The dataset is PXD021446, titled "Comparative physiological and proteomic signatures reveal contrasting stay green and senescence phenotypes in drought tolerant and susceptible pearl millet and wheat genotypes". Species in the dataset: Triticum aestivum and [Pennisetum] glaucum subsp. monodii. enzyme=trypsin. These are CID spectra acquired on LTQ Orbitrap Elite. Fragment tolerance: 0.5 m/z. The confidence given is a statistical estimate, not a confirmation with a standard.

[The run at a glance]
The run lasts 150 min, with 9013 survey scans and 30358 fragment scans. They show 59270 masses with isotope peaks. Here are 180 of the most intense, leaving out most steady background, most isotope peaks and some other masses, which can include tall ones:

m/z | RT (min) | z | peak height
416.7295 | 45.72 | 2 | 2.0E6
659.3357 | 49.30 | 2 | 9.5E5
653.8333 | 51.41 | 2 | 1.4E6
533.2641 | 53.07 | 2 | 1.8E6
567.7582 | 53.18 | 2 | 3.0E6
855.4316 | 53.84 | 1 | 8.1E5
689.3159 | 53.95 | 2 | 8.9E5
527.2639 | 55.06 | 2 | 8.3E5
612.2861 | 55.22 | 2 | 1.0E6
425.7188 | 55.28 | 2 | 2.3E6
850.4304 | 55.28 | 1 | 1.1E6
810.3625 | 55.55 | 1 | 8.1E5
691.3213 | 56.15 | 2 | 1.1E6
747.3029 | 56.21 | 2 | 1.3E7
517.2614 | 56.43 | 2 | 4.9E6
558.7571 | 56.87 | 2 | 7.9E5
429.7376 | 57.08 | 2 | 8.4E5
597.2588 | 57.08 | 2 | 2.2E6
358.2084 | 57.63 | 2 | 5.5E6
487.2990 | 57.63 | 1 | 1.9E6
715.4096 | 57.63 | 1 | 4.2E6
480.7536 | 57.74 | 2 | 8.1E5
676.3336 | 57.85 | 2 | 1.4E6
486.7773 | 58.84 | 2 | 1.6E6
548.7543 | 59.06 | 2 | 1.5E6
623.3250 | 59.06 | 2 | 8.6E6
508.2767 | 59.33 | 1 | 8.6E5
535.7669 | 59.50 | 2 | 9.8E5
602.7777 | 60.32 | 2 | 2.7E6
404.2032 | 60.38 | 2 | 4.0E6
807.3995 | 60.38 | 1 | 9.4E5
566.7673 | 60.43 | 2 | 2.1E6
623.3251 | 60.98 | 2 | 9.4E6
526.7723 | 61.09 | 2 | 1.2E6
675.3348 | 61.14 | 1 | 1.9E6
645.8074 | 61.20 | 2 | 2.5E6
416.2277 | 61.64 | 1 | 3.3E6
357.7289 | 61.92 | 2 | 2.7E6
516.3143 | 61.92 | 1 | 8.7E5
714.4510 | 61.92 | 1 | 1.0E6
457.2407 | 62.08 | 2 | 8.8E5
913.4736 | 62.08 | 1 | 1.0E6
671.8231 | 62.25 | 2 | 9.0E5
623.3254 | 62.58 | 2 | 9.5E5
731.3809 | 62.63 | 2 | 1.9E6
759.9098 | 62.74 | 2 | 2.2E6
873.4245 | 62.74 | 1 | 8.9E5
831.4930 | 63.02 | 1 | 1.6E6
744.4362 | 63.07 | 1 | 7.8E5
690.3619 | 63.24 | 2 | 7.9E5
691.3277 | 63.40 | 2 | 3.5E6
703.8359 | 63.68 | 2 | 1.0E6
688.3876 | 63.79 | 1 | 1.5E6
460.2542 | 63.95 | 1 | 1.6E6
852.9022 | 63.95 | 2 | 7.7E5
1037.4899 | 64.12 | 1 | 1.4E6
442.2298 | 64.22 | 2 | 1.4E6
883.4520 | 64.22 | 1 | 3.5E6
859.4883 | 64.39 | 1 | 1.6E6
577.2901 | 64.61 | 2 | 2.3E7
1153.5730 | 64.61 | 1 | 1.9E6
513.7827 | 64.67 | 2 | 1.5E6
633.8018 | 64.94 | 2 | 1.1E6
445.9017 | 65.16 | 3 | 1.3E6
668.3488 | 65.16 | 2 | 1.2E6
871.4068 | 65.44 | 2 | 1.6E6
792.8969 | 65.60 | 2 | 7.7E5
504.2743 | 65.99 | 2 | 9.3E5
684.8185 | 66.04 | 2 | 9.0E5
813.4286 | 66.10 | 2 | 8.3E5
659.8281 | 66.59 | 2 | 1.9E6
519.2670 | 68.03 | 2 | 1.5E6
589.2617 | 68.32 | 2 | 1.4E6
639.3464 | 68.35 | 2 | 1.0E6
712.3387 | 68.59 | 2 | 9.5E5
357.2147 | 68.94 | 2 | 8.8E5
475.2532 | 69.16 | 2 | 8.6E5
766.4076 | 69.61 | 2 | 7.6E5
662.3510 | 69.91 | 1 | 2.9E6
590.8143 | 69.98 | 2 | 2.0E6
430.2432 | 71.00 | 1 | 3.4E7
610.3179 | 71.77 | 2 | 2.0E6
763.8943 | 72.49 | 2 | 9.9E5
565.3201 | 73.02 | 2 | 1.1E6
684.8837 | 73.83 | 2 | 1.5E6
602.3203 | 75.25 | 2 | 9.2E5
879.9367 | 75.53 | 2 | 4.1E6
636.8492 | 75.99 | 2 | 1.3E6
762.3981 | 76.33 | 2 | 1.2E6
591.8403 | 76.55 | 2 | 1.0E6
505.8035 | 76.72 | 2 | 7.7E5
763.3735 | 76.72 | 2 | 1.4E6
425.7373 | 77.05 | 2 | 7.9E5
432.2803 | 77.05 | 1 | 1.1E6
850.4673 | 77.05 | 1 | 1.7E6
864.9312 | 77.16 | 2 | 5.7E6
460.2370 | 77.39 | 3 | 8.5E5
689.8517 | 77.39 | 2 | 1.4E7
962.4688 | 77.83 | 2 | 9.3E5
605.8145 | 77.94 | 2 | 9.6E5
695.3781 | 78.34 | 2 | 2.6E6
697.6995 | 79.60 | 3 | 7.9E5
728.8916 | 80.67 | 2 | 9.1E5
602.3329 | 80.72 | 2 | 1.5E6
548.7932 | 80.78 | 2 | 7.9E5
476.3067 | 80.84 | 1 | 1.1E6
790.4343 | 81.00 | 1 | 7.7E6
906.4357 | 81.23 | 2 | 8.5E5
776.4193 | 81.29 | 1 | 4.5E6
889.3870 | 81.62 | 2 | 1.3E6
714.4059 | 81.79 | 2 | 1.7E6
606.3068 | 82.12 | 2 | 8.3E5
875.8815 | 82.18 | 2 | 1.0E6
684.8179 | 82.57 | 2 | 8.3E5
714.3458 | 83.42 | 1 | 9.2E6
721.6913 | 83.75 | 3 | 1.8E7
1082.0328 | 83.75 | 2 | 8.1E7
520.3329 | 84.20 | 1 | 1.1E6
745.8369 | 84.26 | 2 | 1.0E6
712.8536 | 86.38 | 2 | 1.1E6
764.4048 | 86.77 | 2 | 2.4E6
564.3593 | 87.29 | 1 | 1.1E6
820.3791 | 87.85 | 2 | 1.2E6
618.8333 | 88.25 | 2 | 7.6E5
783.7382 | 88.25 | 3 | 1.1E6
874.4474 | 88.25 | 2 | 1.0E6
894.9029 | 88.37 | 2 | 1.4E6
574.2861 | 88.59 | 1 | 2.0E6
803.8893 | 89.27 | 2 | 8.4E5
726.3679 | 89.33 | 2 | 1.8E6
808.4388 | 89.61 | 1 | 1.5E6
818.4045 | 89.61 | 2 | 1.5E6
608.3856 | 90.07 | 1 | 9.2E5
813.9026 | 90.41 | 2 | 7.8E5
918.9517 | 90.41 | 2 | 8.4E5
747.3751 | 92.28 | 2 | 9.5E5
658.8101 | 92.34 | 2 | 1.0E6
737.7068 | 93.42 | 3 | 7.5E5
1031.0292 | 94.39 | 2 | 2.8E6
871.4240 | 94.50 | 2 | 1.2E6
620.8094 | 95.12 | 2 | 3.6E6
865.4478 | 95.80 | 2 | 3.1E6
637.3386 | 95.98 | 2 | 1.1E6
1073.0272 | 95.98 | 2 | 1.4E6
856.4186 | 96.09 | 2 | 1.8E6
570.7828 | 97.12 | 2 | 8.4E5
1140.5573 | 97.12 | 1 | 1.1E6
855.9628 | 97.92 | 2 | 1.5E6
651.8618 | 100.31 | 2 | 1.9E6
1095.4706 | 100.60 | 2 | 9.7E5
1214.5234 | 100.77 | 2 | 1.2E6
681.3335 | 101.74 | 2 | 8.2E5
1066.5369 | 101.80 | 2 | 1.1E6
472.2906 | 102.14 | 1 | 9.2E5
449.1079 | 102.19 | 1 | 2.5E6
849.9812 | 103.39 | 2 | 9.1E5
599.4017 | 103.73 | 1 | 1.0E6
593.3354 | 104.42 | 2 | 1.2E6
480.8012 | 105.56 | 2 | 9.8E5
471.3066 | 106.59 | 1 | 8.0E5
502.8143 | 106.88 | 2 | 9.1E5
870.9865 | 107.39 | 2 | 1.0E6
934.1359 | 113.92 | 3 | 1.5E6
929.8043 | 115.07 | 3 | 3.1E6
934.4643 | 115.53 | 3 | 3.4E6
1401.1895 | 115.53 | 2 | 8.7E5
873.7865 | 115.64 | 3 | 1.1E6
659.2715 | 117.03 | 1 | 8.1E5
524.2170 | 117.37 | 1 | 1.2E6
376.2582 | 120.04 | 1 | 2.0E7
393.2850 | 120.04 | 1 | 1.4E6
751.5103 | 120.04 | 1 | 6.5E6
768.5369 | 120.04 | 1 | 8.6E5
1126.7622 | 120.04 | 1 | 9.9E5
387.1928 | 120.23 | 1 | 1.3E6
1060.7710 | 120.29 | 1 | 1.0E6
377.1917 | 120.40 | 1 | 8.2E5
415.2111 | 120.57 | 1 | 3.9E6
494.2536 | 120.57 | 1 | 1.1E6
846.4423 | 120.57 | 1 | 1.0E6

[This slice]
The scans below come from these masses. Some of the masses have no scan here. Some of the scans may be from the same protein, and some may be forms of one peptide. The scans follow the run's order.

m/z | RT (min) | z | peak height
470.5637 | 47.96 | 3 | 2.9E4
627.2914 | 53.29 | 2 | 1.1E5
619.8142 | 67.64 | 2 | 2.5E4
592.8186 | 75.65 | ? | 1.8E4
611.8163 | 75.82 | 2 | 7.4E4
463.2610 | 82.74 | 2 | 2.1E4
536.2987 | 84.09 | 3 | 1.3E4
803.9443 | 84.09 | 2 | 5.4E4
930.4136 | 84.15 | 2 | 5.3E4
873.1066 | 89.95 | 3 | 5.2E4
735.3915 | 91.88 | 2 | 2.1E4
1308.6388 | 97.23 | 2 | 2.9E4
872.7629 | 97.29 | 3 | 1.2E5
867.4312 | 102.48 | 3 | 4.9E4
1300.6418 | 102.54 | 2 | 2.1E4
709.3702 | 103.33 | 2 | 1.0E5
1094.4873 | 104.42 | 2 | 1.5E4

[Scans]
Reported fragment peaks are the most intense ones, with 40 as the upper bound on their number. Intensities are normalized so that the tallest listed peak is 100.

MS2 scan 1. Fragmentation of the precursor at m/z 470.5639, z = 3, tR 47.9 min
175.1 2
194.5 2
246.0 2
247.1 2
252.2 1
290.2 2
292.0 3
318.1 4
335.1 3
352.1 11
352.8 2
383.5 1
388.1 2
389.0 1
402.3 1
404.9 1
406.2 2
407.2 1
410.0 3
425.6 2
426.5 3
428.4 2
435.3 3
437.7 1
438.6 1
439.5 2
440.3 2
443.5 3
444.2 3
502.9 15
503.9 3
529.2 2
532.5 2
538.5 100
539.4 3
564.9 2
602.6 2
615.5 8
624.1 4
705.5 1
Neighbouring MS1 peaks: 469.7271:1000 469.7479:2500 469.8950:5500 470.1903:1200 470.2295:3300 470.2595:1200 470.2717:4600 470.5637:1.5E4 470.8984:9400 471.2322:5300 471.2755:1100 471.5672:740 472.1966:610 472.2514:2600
Putative IDs:
* YK[Carbamyl]ASVDAEDGRR, probability 0.65
* [Carbamyl]-YKASVDAEDGRR, probability 0.20
Explained peaks (first sequence):
318.1 b2-NH3
335.1 b2
352.1 y6^2
410.0 y7^2
502.9 y9^2 or b9-H2O^2
538.5 y10^2
624.1 y11^2

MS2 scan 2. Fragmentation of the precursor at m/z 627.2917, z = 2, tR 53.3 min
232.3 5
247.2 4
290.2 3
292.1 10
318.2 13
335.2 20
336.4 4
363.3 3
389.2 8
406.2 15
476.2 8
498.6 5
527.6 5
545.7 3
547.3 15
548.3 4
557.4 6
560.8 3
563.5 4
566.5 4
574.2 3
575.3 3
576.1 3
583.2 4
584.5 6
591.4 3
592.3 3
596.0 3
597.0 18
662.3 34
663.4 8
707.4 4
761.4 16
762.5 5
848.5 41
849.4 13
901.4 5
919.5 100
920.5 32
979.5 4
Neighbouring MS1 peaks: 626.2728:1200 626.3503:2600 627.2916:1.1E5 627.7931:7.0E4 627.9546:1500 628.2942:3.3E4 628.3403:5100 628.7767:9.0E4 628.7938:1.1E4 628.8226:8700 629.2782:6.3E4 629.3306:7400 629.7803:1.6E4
Putative IDs:
* YK[Carbamyl]ASVDAEDGR, probability 0.90
Explained peaks:
232.3 y2
318.2 b2-NH3
335.2 b2
389.2 b3-NH3
406.2 b3
476.2 y4 or b4-NH3
545.7 y10^2
547.3 y5
548.3 y5 M+1
575.3 b5-NH3
592.3 b5
662.3 y6
663.4 y6 M+1
707.4 b6
761.4 y7
762.5 y7 M+1
848.5 y8
849.4 y8 M+1
901.4 y9-H2O
919.5 y9
920.5 y9 M+1

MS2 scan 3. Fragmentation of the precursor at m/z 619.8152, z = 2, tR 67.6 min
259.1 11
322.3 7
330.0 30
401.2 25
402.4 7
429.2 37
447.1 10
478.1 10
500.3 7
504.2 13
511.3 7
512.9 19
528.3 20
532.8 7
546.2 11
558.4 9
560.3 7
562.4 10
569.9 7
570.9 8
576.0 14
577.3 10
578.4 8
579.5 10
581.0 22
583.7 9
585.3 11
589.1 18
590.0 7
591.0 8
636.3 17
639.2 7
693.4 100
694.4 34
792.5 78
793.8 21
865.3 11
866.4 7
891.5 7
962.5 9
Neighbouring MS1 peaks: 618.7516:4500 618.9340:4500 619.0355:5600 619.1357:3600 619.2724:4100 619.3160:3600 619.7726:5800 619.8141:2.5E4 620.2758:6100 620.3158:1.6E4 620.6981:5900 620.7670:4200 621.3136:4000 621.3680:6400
Putative IDs:
* EM[Oxidation]AVVGGTGVFR, probability 0.99
Explained peaks:
259.1 b2-H2O
322.3 y2
330.0 b3-H2O
429.2 b4-H2O
447.1 b4
478.1 y4
528.3 b5-H2O
546.2 b5
562.4 y5-NH3
579.5 y5
585.3 b6-H2O
636.3 y6
693.4 y7
694.4 y7 M+1
792.5 y8
891.5 y9
962.5 y10

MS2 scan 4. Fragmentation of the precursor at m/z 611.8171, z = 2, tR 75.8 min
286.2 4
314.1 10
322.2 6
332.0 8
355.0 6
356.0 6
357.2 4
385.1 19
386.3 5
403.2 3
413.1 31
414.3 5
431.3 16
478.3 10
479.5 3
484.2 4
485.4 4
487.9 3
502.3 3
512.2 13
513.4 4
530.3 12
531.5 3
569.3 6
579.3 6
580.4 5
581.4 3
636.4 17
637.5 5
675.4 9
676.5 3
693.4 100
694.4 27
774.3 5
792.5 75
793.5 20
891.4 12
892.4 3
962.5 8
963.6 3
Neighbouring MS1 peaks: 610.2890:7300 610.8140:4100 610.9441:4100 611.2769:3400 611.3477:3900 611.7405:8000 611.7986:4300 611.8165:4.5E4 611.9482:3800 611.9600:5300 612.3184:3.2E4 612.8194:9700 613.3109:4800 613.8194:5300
Relative to scan 3, this peptide measures about 16.00 Da lighter. The peaks in common include that scan's y2, y4, y5, y6, y7, y8, y9 and y10. Moved by the same mass: scan 3's b4 to 431.3, b5 to 530.3.
Putative IDs:
* EMAVVGGTGVFR, probability 0.99
Explained peaks:
314.1 b3-H2O
322.2 y2
332.0 b3
413.1 b4-H2O
414.3 b4-H2O M+1
431.3 b4
478.3 y4
502.3 a5
512.2 b5-H2O
513.4 b5-H2O M+1
530.3 b5
531.5 b5 M+1
569.3 b6-H2O
579.3 y5
636.4 y6
637.5 y6 M+1
675.4 y7-H2O
676.5 y7-H2O M+1
693.4 y7
694.4 y7 M+1
792.5 y8
793.5 y8 M+1
891.4 y9
892.4 y9 M+1
962.5 y10
963.6 y10 M+1

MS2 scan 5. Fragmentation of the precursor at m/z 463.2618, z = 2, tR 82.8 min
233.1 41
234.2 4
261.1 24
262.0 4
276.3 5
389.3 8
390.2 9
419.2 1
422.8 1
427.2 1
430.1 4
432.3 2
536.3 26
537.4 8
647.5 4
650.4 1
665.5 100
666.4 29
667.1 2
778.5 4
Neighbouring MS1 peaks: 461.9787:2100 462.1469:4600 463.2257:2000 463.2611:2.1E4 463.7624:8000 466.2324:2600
Putative IDs:
* FIEFLTR, probability 0.99
Explained peaks:
233.1 a2
261.1 b2
276.3 y2
389.3 y3
390.2 b3
536.3 y4
647.5 y5-H2O
650.4 b5
665.5 y5
666.4 y5 M+1
778.5 y6

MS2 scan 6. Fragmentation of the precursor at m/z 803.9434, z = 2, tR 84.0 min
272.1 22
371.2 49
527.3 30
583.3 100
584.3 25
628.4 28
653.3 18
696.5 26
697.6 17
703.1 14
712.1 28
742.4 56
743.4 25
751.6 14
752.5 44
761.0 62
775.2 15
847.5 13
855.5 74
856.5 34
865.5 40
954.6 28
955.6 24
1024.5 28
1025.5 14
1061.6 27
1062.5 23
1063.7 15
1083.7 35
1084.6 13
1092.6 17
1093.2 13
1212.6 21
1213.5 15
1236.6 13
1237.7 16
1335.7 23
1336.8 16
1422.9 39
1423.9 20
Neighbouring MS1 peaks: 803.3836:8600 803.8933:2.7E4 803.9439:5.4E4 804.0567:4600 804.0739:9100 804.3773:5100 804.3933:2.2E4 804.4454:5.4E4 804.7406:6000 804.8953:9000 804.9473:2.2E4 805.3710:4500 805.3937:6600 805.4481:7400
Putative IDs:
* SPPIEEVINTGVVPR, probability 0.98
Explained peaks:
272.1 y2
371.2 y3
527.3 y5
628.4 y6
653.3 b6
703.1 y13-H2O^2
712.1 y13^2
742.4 y7
743.4 y7 M+1
751.6 y14-H2O^2
752.5 b7
847.5 b8-H2O
855.5 y8
856.5 y8 M+1
865.5 b8
954.6 y9
1083.7 y10
1084.6 y10 M+1
1212.6 y11
1213.5 y11 M+1
1236.6 b12
1335.7 b13
1336.8 b13 M+1
1422.9 y13
1423.9 y13 M+1

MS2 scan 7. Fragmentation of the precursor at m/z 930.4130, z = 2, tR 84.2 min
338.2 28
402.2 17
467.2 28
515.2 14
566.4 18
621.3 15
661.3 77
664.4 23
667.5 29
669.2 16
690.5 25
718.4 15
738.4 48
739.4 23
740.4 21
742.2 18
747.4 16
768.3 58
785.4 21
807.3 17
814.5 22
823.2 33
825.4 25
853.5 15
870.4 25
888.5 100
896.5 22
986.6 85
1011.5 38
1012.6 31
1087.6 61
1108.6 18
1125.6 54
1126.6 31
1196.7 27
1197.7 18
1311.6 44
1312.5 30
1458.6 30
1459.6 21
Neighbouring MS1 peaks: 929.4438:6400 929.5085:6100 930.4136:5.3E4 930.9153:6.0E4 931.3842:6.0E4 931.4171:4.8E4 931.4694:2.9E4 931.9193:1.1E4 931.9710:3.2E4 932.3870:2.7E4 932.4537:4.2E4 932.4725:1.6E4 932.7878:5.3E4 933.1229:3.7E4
Putative IDs:
* TNWFDANTGDATVEYR, probability 0.99
Explained peaks:
338.2 y2
402.2 b3
467.2 y3
566.4 y4
664.4 b5
667.5 y5
718.4 b6-NH3
738.4 y6
739.4 y6 M+1
823.2 y14^2
853.5 y7
1011.5 y9
1012.6 y9 M+1
1108.6 y10-NH3
1125.6 y10
1126.6 y10 M+1
1196.7 y11
1197.7 y11 M+1
1311.6 y12
1312.5 y12 M+1
1458.6 y13
1459.6 y13 M+1

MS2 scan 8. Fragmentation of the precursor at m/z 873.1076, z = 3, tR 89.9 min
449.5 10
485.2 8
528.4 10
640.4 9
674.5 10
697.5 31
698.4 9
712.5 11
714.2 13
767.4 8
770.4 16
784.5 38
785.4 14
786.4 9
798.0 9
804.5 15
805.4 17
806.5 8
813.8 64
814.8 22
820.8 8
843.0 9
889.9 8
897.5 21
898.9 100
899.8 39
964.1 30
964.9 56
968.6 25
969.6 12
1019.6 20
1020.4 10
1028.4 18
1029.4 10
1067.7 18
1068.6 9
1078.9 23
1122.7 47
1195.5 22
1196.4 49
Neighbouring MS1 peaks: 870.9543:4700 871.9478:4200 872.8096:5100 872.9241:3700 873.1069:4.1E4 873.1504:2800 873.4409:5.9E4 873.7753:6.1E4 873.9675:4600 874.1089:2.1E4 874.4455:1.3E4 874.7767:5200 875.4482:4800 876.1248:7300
Putative IDs:
* QVFSTQMGLSDQDIVALSGGHTLGR, probability 0.99
Explained peaks:
449.5 y9^2
485.2 y10^2
640.4 y6
697.5 y7
698.4 y7 M+1
712.5 y14^2
784.5 y8
785.4 y8 M+1
804.5 b7-H2O or y16-H2O^2
805.4 b7-NH3
806.5 b7-NH3 M+1
813.8 y16^2
897.5 y9
898.9 y18^2
964.1 y19^2
968.6 y10
969.6 y10 M+1
1028.4 y20^2
1067.7 y11
1068.6 y11 M+1
1078.9 y21^2
1195.5 y23^2

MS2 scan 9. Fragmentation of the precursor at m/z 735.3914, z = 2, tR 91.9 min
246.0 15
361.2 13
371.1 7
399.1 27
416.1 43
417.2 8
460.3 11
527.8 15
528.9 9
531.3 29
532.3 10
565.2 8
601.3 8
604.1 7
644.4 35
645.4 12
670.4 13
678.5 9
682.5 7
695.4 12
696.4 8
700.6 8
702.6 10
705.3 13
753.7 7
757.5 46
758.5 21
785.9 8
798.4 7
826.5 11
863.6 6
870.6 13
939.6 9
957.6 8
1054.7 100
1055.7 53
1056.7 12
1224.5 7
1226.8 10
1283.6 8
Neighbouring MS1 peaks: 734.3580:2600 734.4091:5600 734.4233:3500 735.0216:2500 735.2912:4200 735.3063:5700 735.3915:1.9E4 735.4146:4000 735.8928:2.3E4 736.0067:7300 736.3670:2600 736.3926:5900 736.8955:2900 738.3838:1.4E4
Putative IDs:
* WGGDPSIILAVDAR, probability 0.99
Explained peaks:
361.2 y3
416.1 b4
417.2 b4 M+1
460.3 y4
527.8 y10^2
531.3 y5
532.3 y5 M+1
644.4 y6
645.4 y6 M+1
695.4 b7-H2O
757.5 y7
758.5 y7 M+1
798.4 a8
826.5 b8
870.6 y8
939.6 b9
957.6 y9
1054.7 y10
1055.7 y10 M+1
1224.5 b12
1226.8 y12
1283.6 y13

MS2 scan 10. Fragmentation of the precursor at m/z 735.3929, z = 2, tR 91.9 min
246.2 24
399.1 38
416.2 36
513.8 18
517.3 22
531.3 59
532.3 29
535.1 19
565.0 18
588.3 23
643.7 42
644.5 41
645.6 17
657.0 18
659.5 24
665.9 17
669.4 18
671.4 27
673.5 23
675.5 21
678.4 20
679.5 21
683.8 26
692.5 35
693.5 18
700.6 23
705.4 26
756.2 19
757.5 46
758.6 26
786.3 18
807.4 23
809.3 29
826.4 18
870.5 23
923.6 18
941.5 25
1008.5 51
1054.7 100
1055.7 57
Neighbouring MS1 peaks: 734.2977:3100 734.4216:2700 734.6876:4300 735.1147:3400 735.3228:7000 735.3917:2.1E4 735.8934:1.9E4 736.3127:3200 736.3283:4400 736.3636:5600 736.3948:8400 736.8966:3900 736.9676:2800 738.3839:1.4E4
The same precursor as scan 9 and at about the same time. The peaks in common include scan 9's b4, b8, y5, y7, y8 and y10.
Putative IDs:
* WGGDPSIILAVDAR, probability 0.90
Explained peaks:
246.2 y2
416.2 b4
531.3 y5
757.5 y7
758.6 y7 M+1
826.4 b8
870.5 y8
1054.7 y10
1055.7 y10 M+1

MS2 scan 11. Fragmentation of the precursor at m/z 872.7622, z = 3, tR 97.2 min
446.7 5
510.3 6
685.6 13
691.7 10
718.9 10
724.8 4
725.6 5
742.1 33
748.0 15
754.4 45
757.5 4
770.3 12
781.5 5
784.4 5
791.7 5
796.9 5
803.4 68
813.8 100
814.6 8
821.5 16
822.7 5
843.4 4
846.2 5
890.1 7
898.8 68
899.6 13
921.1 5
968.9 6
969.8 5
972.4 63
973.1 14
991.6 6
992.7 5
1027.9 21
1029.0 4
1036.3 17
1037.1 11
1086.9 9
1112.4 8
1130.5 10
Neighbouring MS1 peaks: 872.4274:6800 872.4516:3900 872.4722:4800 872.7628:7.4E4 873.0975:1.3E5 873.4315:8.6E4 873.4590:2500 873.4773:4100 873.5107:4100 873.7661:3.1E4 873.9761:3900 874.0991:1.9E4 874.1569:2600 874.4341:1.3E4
Against scan 8, the neutral mass is about 1.04 Da lighter. The peaks in common include that scan's y8, y16^2 and y18^2.
Putative IDs:
* [Gln->pyro-Glu]-QVFSTQM[Oxidation]GLSDQDIVALSGGHTLGR, probability 0.90
Explained peaks:
718.9 b13^2
770.3 y15^2
784.4 y8
813.8 y16^2
821.5 b7
822.7 b7 M+1
898.8 y18^2
972.4 y19^2
991.6 b9
992.7 b9 M+1
1036.3 y20^2
1086.9 y21^2
1130.5 y22^2

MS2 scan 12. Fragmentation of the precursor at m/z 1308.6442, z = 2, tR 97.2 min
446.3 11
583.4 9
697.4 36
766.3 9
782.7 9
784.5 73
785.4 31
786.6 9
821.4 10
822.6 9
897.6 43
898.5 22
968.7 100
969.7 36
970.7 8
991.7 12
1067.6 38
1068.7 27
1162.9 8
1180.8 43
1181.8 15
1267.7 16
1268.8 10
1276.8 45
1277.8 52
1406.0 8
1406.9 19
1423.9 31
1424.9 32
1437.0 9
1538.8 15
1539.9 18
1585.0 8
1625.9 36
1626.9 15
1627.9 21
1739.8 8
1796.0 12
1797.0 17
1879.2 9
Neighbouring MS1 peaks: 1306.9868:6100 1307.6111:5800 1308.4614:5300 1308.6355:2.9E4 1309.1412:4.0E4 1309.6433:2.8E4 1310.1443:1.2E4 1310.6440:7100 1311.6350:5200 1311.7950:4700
The same neutral mass as scan 11, in a different charge state and at about the same time. The peaks in common include that scan's b7, b9 and y8.
Putative IDs:
* [Gln->pyro-Glu]-QVFSTQM[Oxidation]GLSDQDIVALSGGHTLGR, probability 0.99
Explained peaks:
446.3 y4
583.4 y5
697.4 y7
784.5 y8
785.4 y8 M+1
821.4 b7
897.6 y9
898.5 y9 M+1
968.7 y10
969.7 y10 M+1
991.7 b9
1067.6 y11
1068.7 y11 M+1
1162.9 y12-H2O
1180.8 y12
1181.8 y12 M+1
1406.9 y14-NH3
1423.9 y14
1424.9 y14 M+1
1538.8 y15
1625.9 y16
1626.9 y16 M+1
1796.0 y18
1797.0 y18 M+1

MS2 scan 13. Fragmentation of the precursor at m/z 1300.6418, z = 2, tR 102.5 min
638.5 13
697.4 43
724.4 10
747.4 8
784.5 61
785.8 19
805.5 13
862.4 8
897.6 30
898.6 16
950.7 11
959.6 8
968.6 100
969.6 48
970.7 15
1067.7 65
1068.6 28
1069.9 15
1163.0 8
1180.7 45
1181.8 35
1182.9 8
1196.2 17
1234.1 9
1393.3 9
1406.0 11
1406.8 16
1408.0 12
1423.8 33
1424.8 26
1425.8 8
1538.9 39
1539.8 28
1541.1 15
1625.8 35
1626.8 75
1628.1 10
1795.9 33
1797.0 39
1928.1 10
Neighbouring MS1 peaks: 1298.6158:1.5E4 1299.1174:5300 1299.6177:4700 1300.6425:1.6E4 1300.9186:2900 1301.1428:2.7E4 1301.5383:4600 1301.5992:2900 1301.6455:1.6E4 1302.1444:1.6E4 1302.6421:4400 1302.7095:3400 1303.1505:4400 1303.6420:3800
Relative to scan 12, this peptide measures about 16.00 Da lighter. Shared peaks include that scan's y9, y10, y11, y12, y14, y15, y16 and y18. Shifted by that mass: that scan's b7 to 805.5.
Putative IDs:
* [Gln->pyro-Glu]-QVFSTQMGLSDQDIVALSGGHTLGR, probability 0.90
Explained peaks:
697.4 y7
784.5 y8
805.5 b7
862.4 b8
897.6 y9
898.6 y9 M+1
968.6 y10
969.6 y10 M+1
1067.7 y11
1068.6 y11 M+1
1180.7 y12
1181.8 y12 M+1
1406.8 y14-NH3
1408.0 y14-NH3 M+1
1423.8 y14
1424.8 y14 M+1
1538.9 y15
1539.8 y15 M+1
1625.8 y16
1795.9 y18
1797.0 y18 M+1

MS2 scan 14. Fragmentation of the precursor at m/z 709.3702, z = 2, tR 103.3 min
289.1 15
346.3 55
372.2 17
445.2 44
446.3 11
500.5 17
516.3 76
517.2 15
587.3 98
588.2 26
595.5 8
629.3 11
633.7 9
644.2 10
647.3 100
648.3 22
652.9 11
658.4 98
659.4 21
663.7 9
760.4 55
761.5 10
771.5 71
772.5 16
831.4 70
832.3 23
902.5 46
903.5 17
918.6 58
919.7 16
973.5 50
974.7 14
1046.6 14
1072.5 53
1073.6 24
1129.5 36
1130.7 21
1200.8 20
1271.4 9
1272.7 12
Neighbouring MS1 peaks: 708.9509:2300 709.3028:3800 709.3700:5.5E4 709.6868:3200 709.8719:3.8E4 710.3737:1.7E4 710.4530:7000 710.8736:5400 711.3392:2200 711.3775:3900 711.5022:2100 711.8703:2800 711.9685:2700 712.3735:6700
Putative IDs:
* [Acetyl]-AEEQFLAAAVGAAK, probability 0.99
Explained peaks:
346.3 y4
372.2 b3
445.2 y5
446.3 y5 M+1
516.3 y6
517.2 y6 M+1
587.3 y7
588.2 y7 M+1
629.3 b5-H2O
647.3 b5
648.3 b5 M+1
652.9 y13^2
658.4 y8
659.4 y8 M+1
760.4 b6
761.5 b6 M+1
771.5 y9
772.5 y9 M+1
831.4 b7
832.3 b7 M+1
902.5 b8
903.5 b8 M+1
918.6 y10
919.7 y10 M+1
973.5 b9
1046.6 y11
1072.5 b10
1073.6 b10 M+1
1129.5 b11
1130.7 b11 M+1
1200.8 b12

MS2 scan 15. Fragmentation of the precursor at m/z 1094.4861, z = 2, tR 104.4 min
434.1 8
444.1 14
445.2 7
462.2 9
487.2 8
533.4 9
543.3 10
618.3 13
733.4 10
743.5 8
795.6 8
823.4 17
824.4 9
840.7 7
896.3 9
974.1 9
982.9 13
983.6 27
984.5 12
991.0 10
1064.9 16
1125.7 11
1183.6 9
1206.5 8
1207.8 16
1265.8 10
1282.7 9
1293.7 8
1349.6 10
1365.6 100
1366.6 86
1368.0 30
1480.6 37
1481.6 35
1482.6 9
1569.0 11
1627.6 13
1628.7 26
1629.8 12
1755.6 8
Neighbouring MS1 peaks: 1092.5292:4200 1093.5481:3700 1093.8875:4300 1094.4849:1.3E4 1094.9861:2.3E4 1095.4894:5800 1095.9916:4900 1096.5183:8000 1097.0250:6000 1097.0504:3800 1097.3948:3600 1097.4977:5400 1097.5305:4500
Putative IDs:
* EAGGFVFDPSGDEFDLMAQR, probability 0.90
Explained peaks:
434.1 a5
444.1 b5-H2O
462.2 b5
487.2 y4-H2O
543.3 b6-H2O
618.3 y5
733.4 y6
823.4 b8
824.4 b8 M+1
1365.6 y12
1366.6 y12 M+1
1480.6 y13
1481.6 y13 M+1
1627.6 y14

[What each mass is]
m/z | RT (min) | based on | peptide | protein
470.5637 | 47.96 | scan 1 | YK[Carbamyl]ASVDAEDGRR (site uncertain) | Importin subunit alpha (W5AA91)
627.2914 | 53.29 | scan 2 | YK[Carbamyl]ASVDAEDGR | Importin subunit alpha (W5AA91)
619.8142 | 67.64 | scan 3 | EM[Oxidation]AVVGGTGVFR | Dirigent protein (A0A3B6KPI2)
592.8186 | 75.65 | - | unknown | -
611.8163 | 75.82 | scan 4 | EMAVVGGTGVFR | Dirigent protein (A0A3B6KPI2)
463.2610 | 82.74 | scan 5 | FIEFLTR | Importin subunit alpha (W5AA91)
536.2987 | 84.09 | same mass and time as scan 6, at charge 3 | SPPIEEVINTGVVPR | Importin subunit alpha (W5AA91)
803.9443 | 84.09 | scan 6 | SPPIEEVINTGVVPR | Importin subunit alpha (W5AA91)
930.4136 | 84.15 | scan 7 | TNWFDANTGDATVEYR | Dirigent protein (A0A3B6KPI2)
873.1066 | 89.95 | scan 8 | QVFSTQMGLSDQDIVALSGGHTLGR | L-ascorbate peroxidase (A0A3B6AR02)
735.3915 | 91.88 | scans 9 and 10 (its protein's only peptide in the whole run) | WGGDPSIILAVDAR | Uncharacterized protein (A0A3B6C7K6) (rests on one peptide)
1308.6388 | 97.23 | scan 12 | [Gln->pyro-Glu]-QVFSTQM[Oxidation]GLSDQDIVALSGGHTLGR | L-ascorbate peroxidase (A0A3B6AR02)
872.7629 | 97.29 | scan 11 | [Gln->pyro-Glu]-QVFSTQM[Oxidation]GLSDQDIVALSGGHTLGR | L-ascorbate peroxidase (A0A3B6AR02)
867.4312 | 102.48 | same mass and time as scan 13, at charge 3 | [Gln->pyro-Glu]-QVFSTQMGLSDQDIVALSGGHTLGR | L-ascorbate peroxidase (A0A3B6AR02)
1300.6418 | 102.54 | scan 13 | [Gln->pyro-Glu]-QVFSTQMGLSDQDIVALSGGHTLGR | L-ascorbate peroxidase (A0A3B6AR02)
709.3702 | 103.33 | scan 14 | [Acetyl]-AEEQFLAAAVGAAK | Inositol-1-monophosphatase (C4IXS2)
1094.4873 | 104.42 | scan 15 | EAGGFVFDPSGDEFDLMAQR | Inositol-1-monophosphatase (C4IXS2)

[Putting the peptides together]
- Scans 1, 2, 5 and 6: 4 peptides of Importin subunit alpha (LOC123180572, W5AA91, Triticum aestivum). These scans cover residues 16-27 and 111-132 of its 534 residues.
- Scans 3, 4 and 7: 2 peptides of Dirigent protein (LOC123107825, A0A3B6KPI2, Triticum aestivum). These scans cover residues 138-149 and 159-174 of its 180 residues.
- Scans 14 and 15: 2 peptides of Inositol-1-monophosphatase (LOC100415843, C4IXS2, Triticum aestivum). These scans cover residues 2-15 and 228-247 of its 267 residues.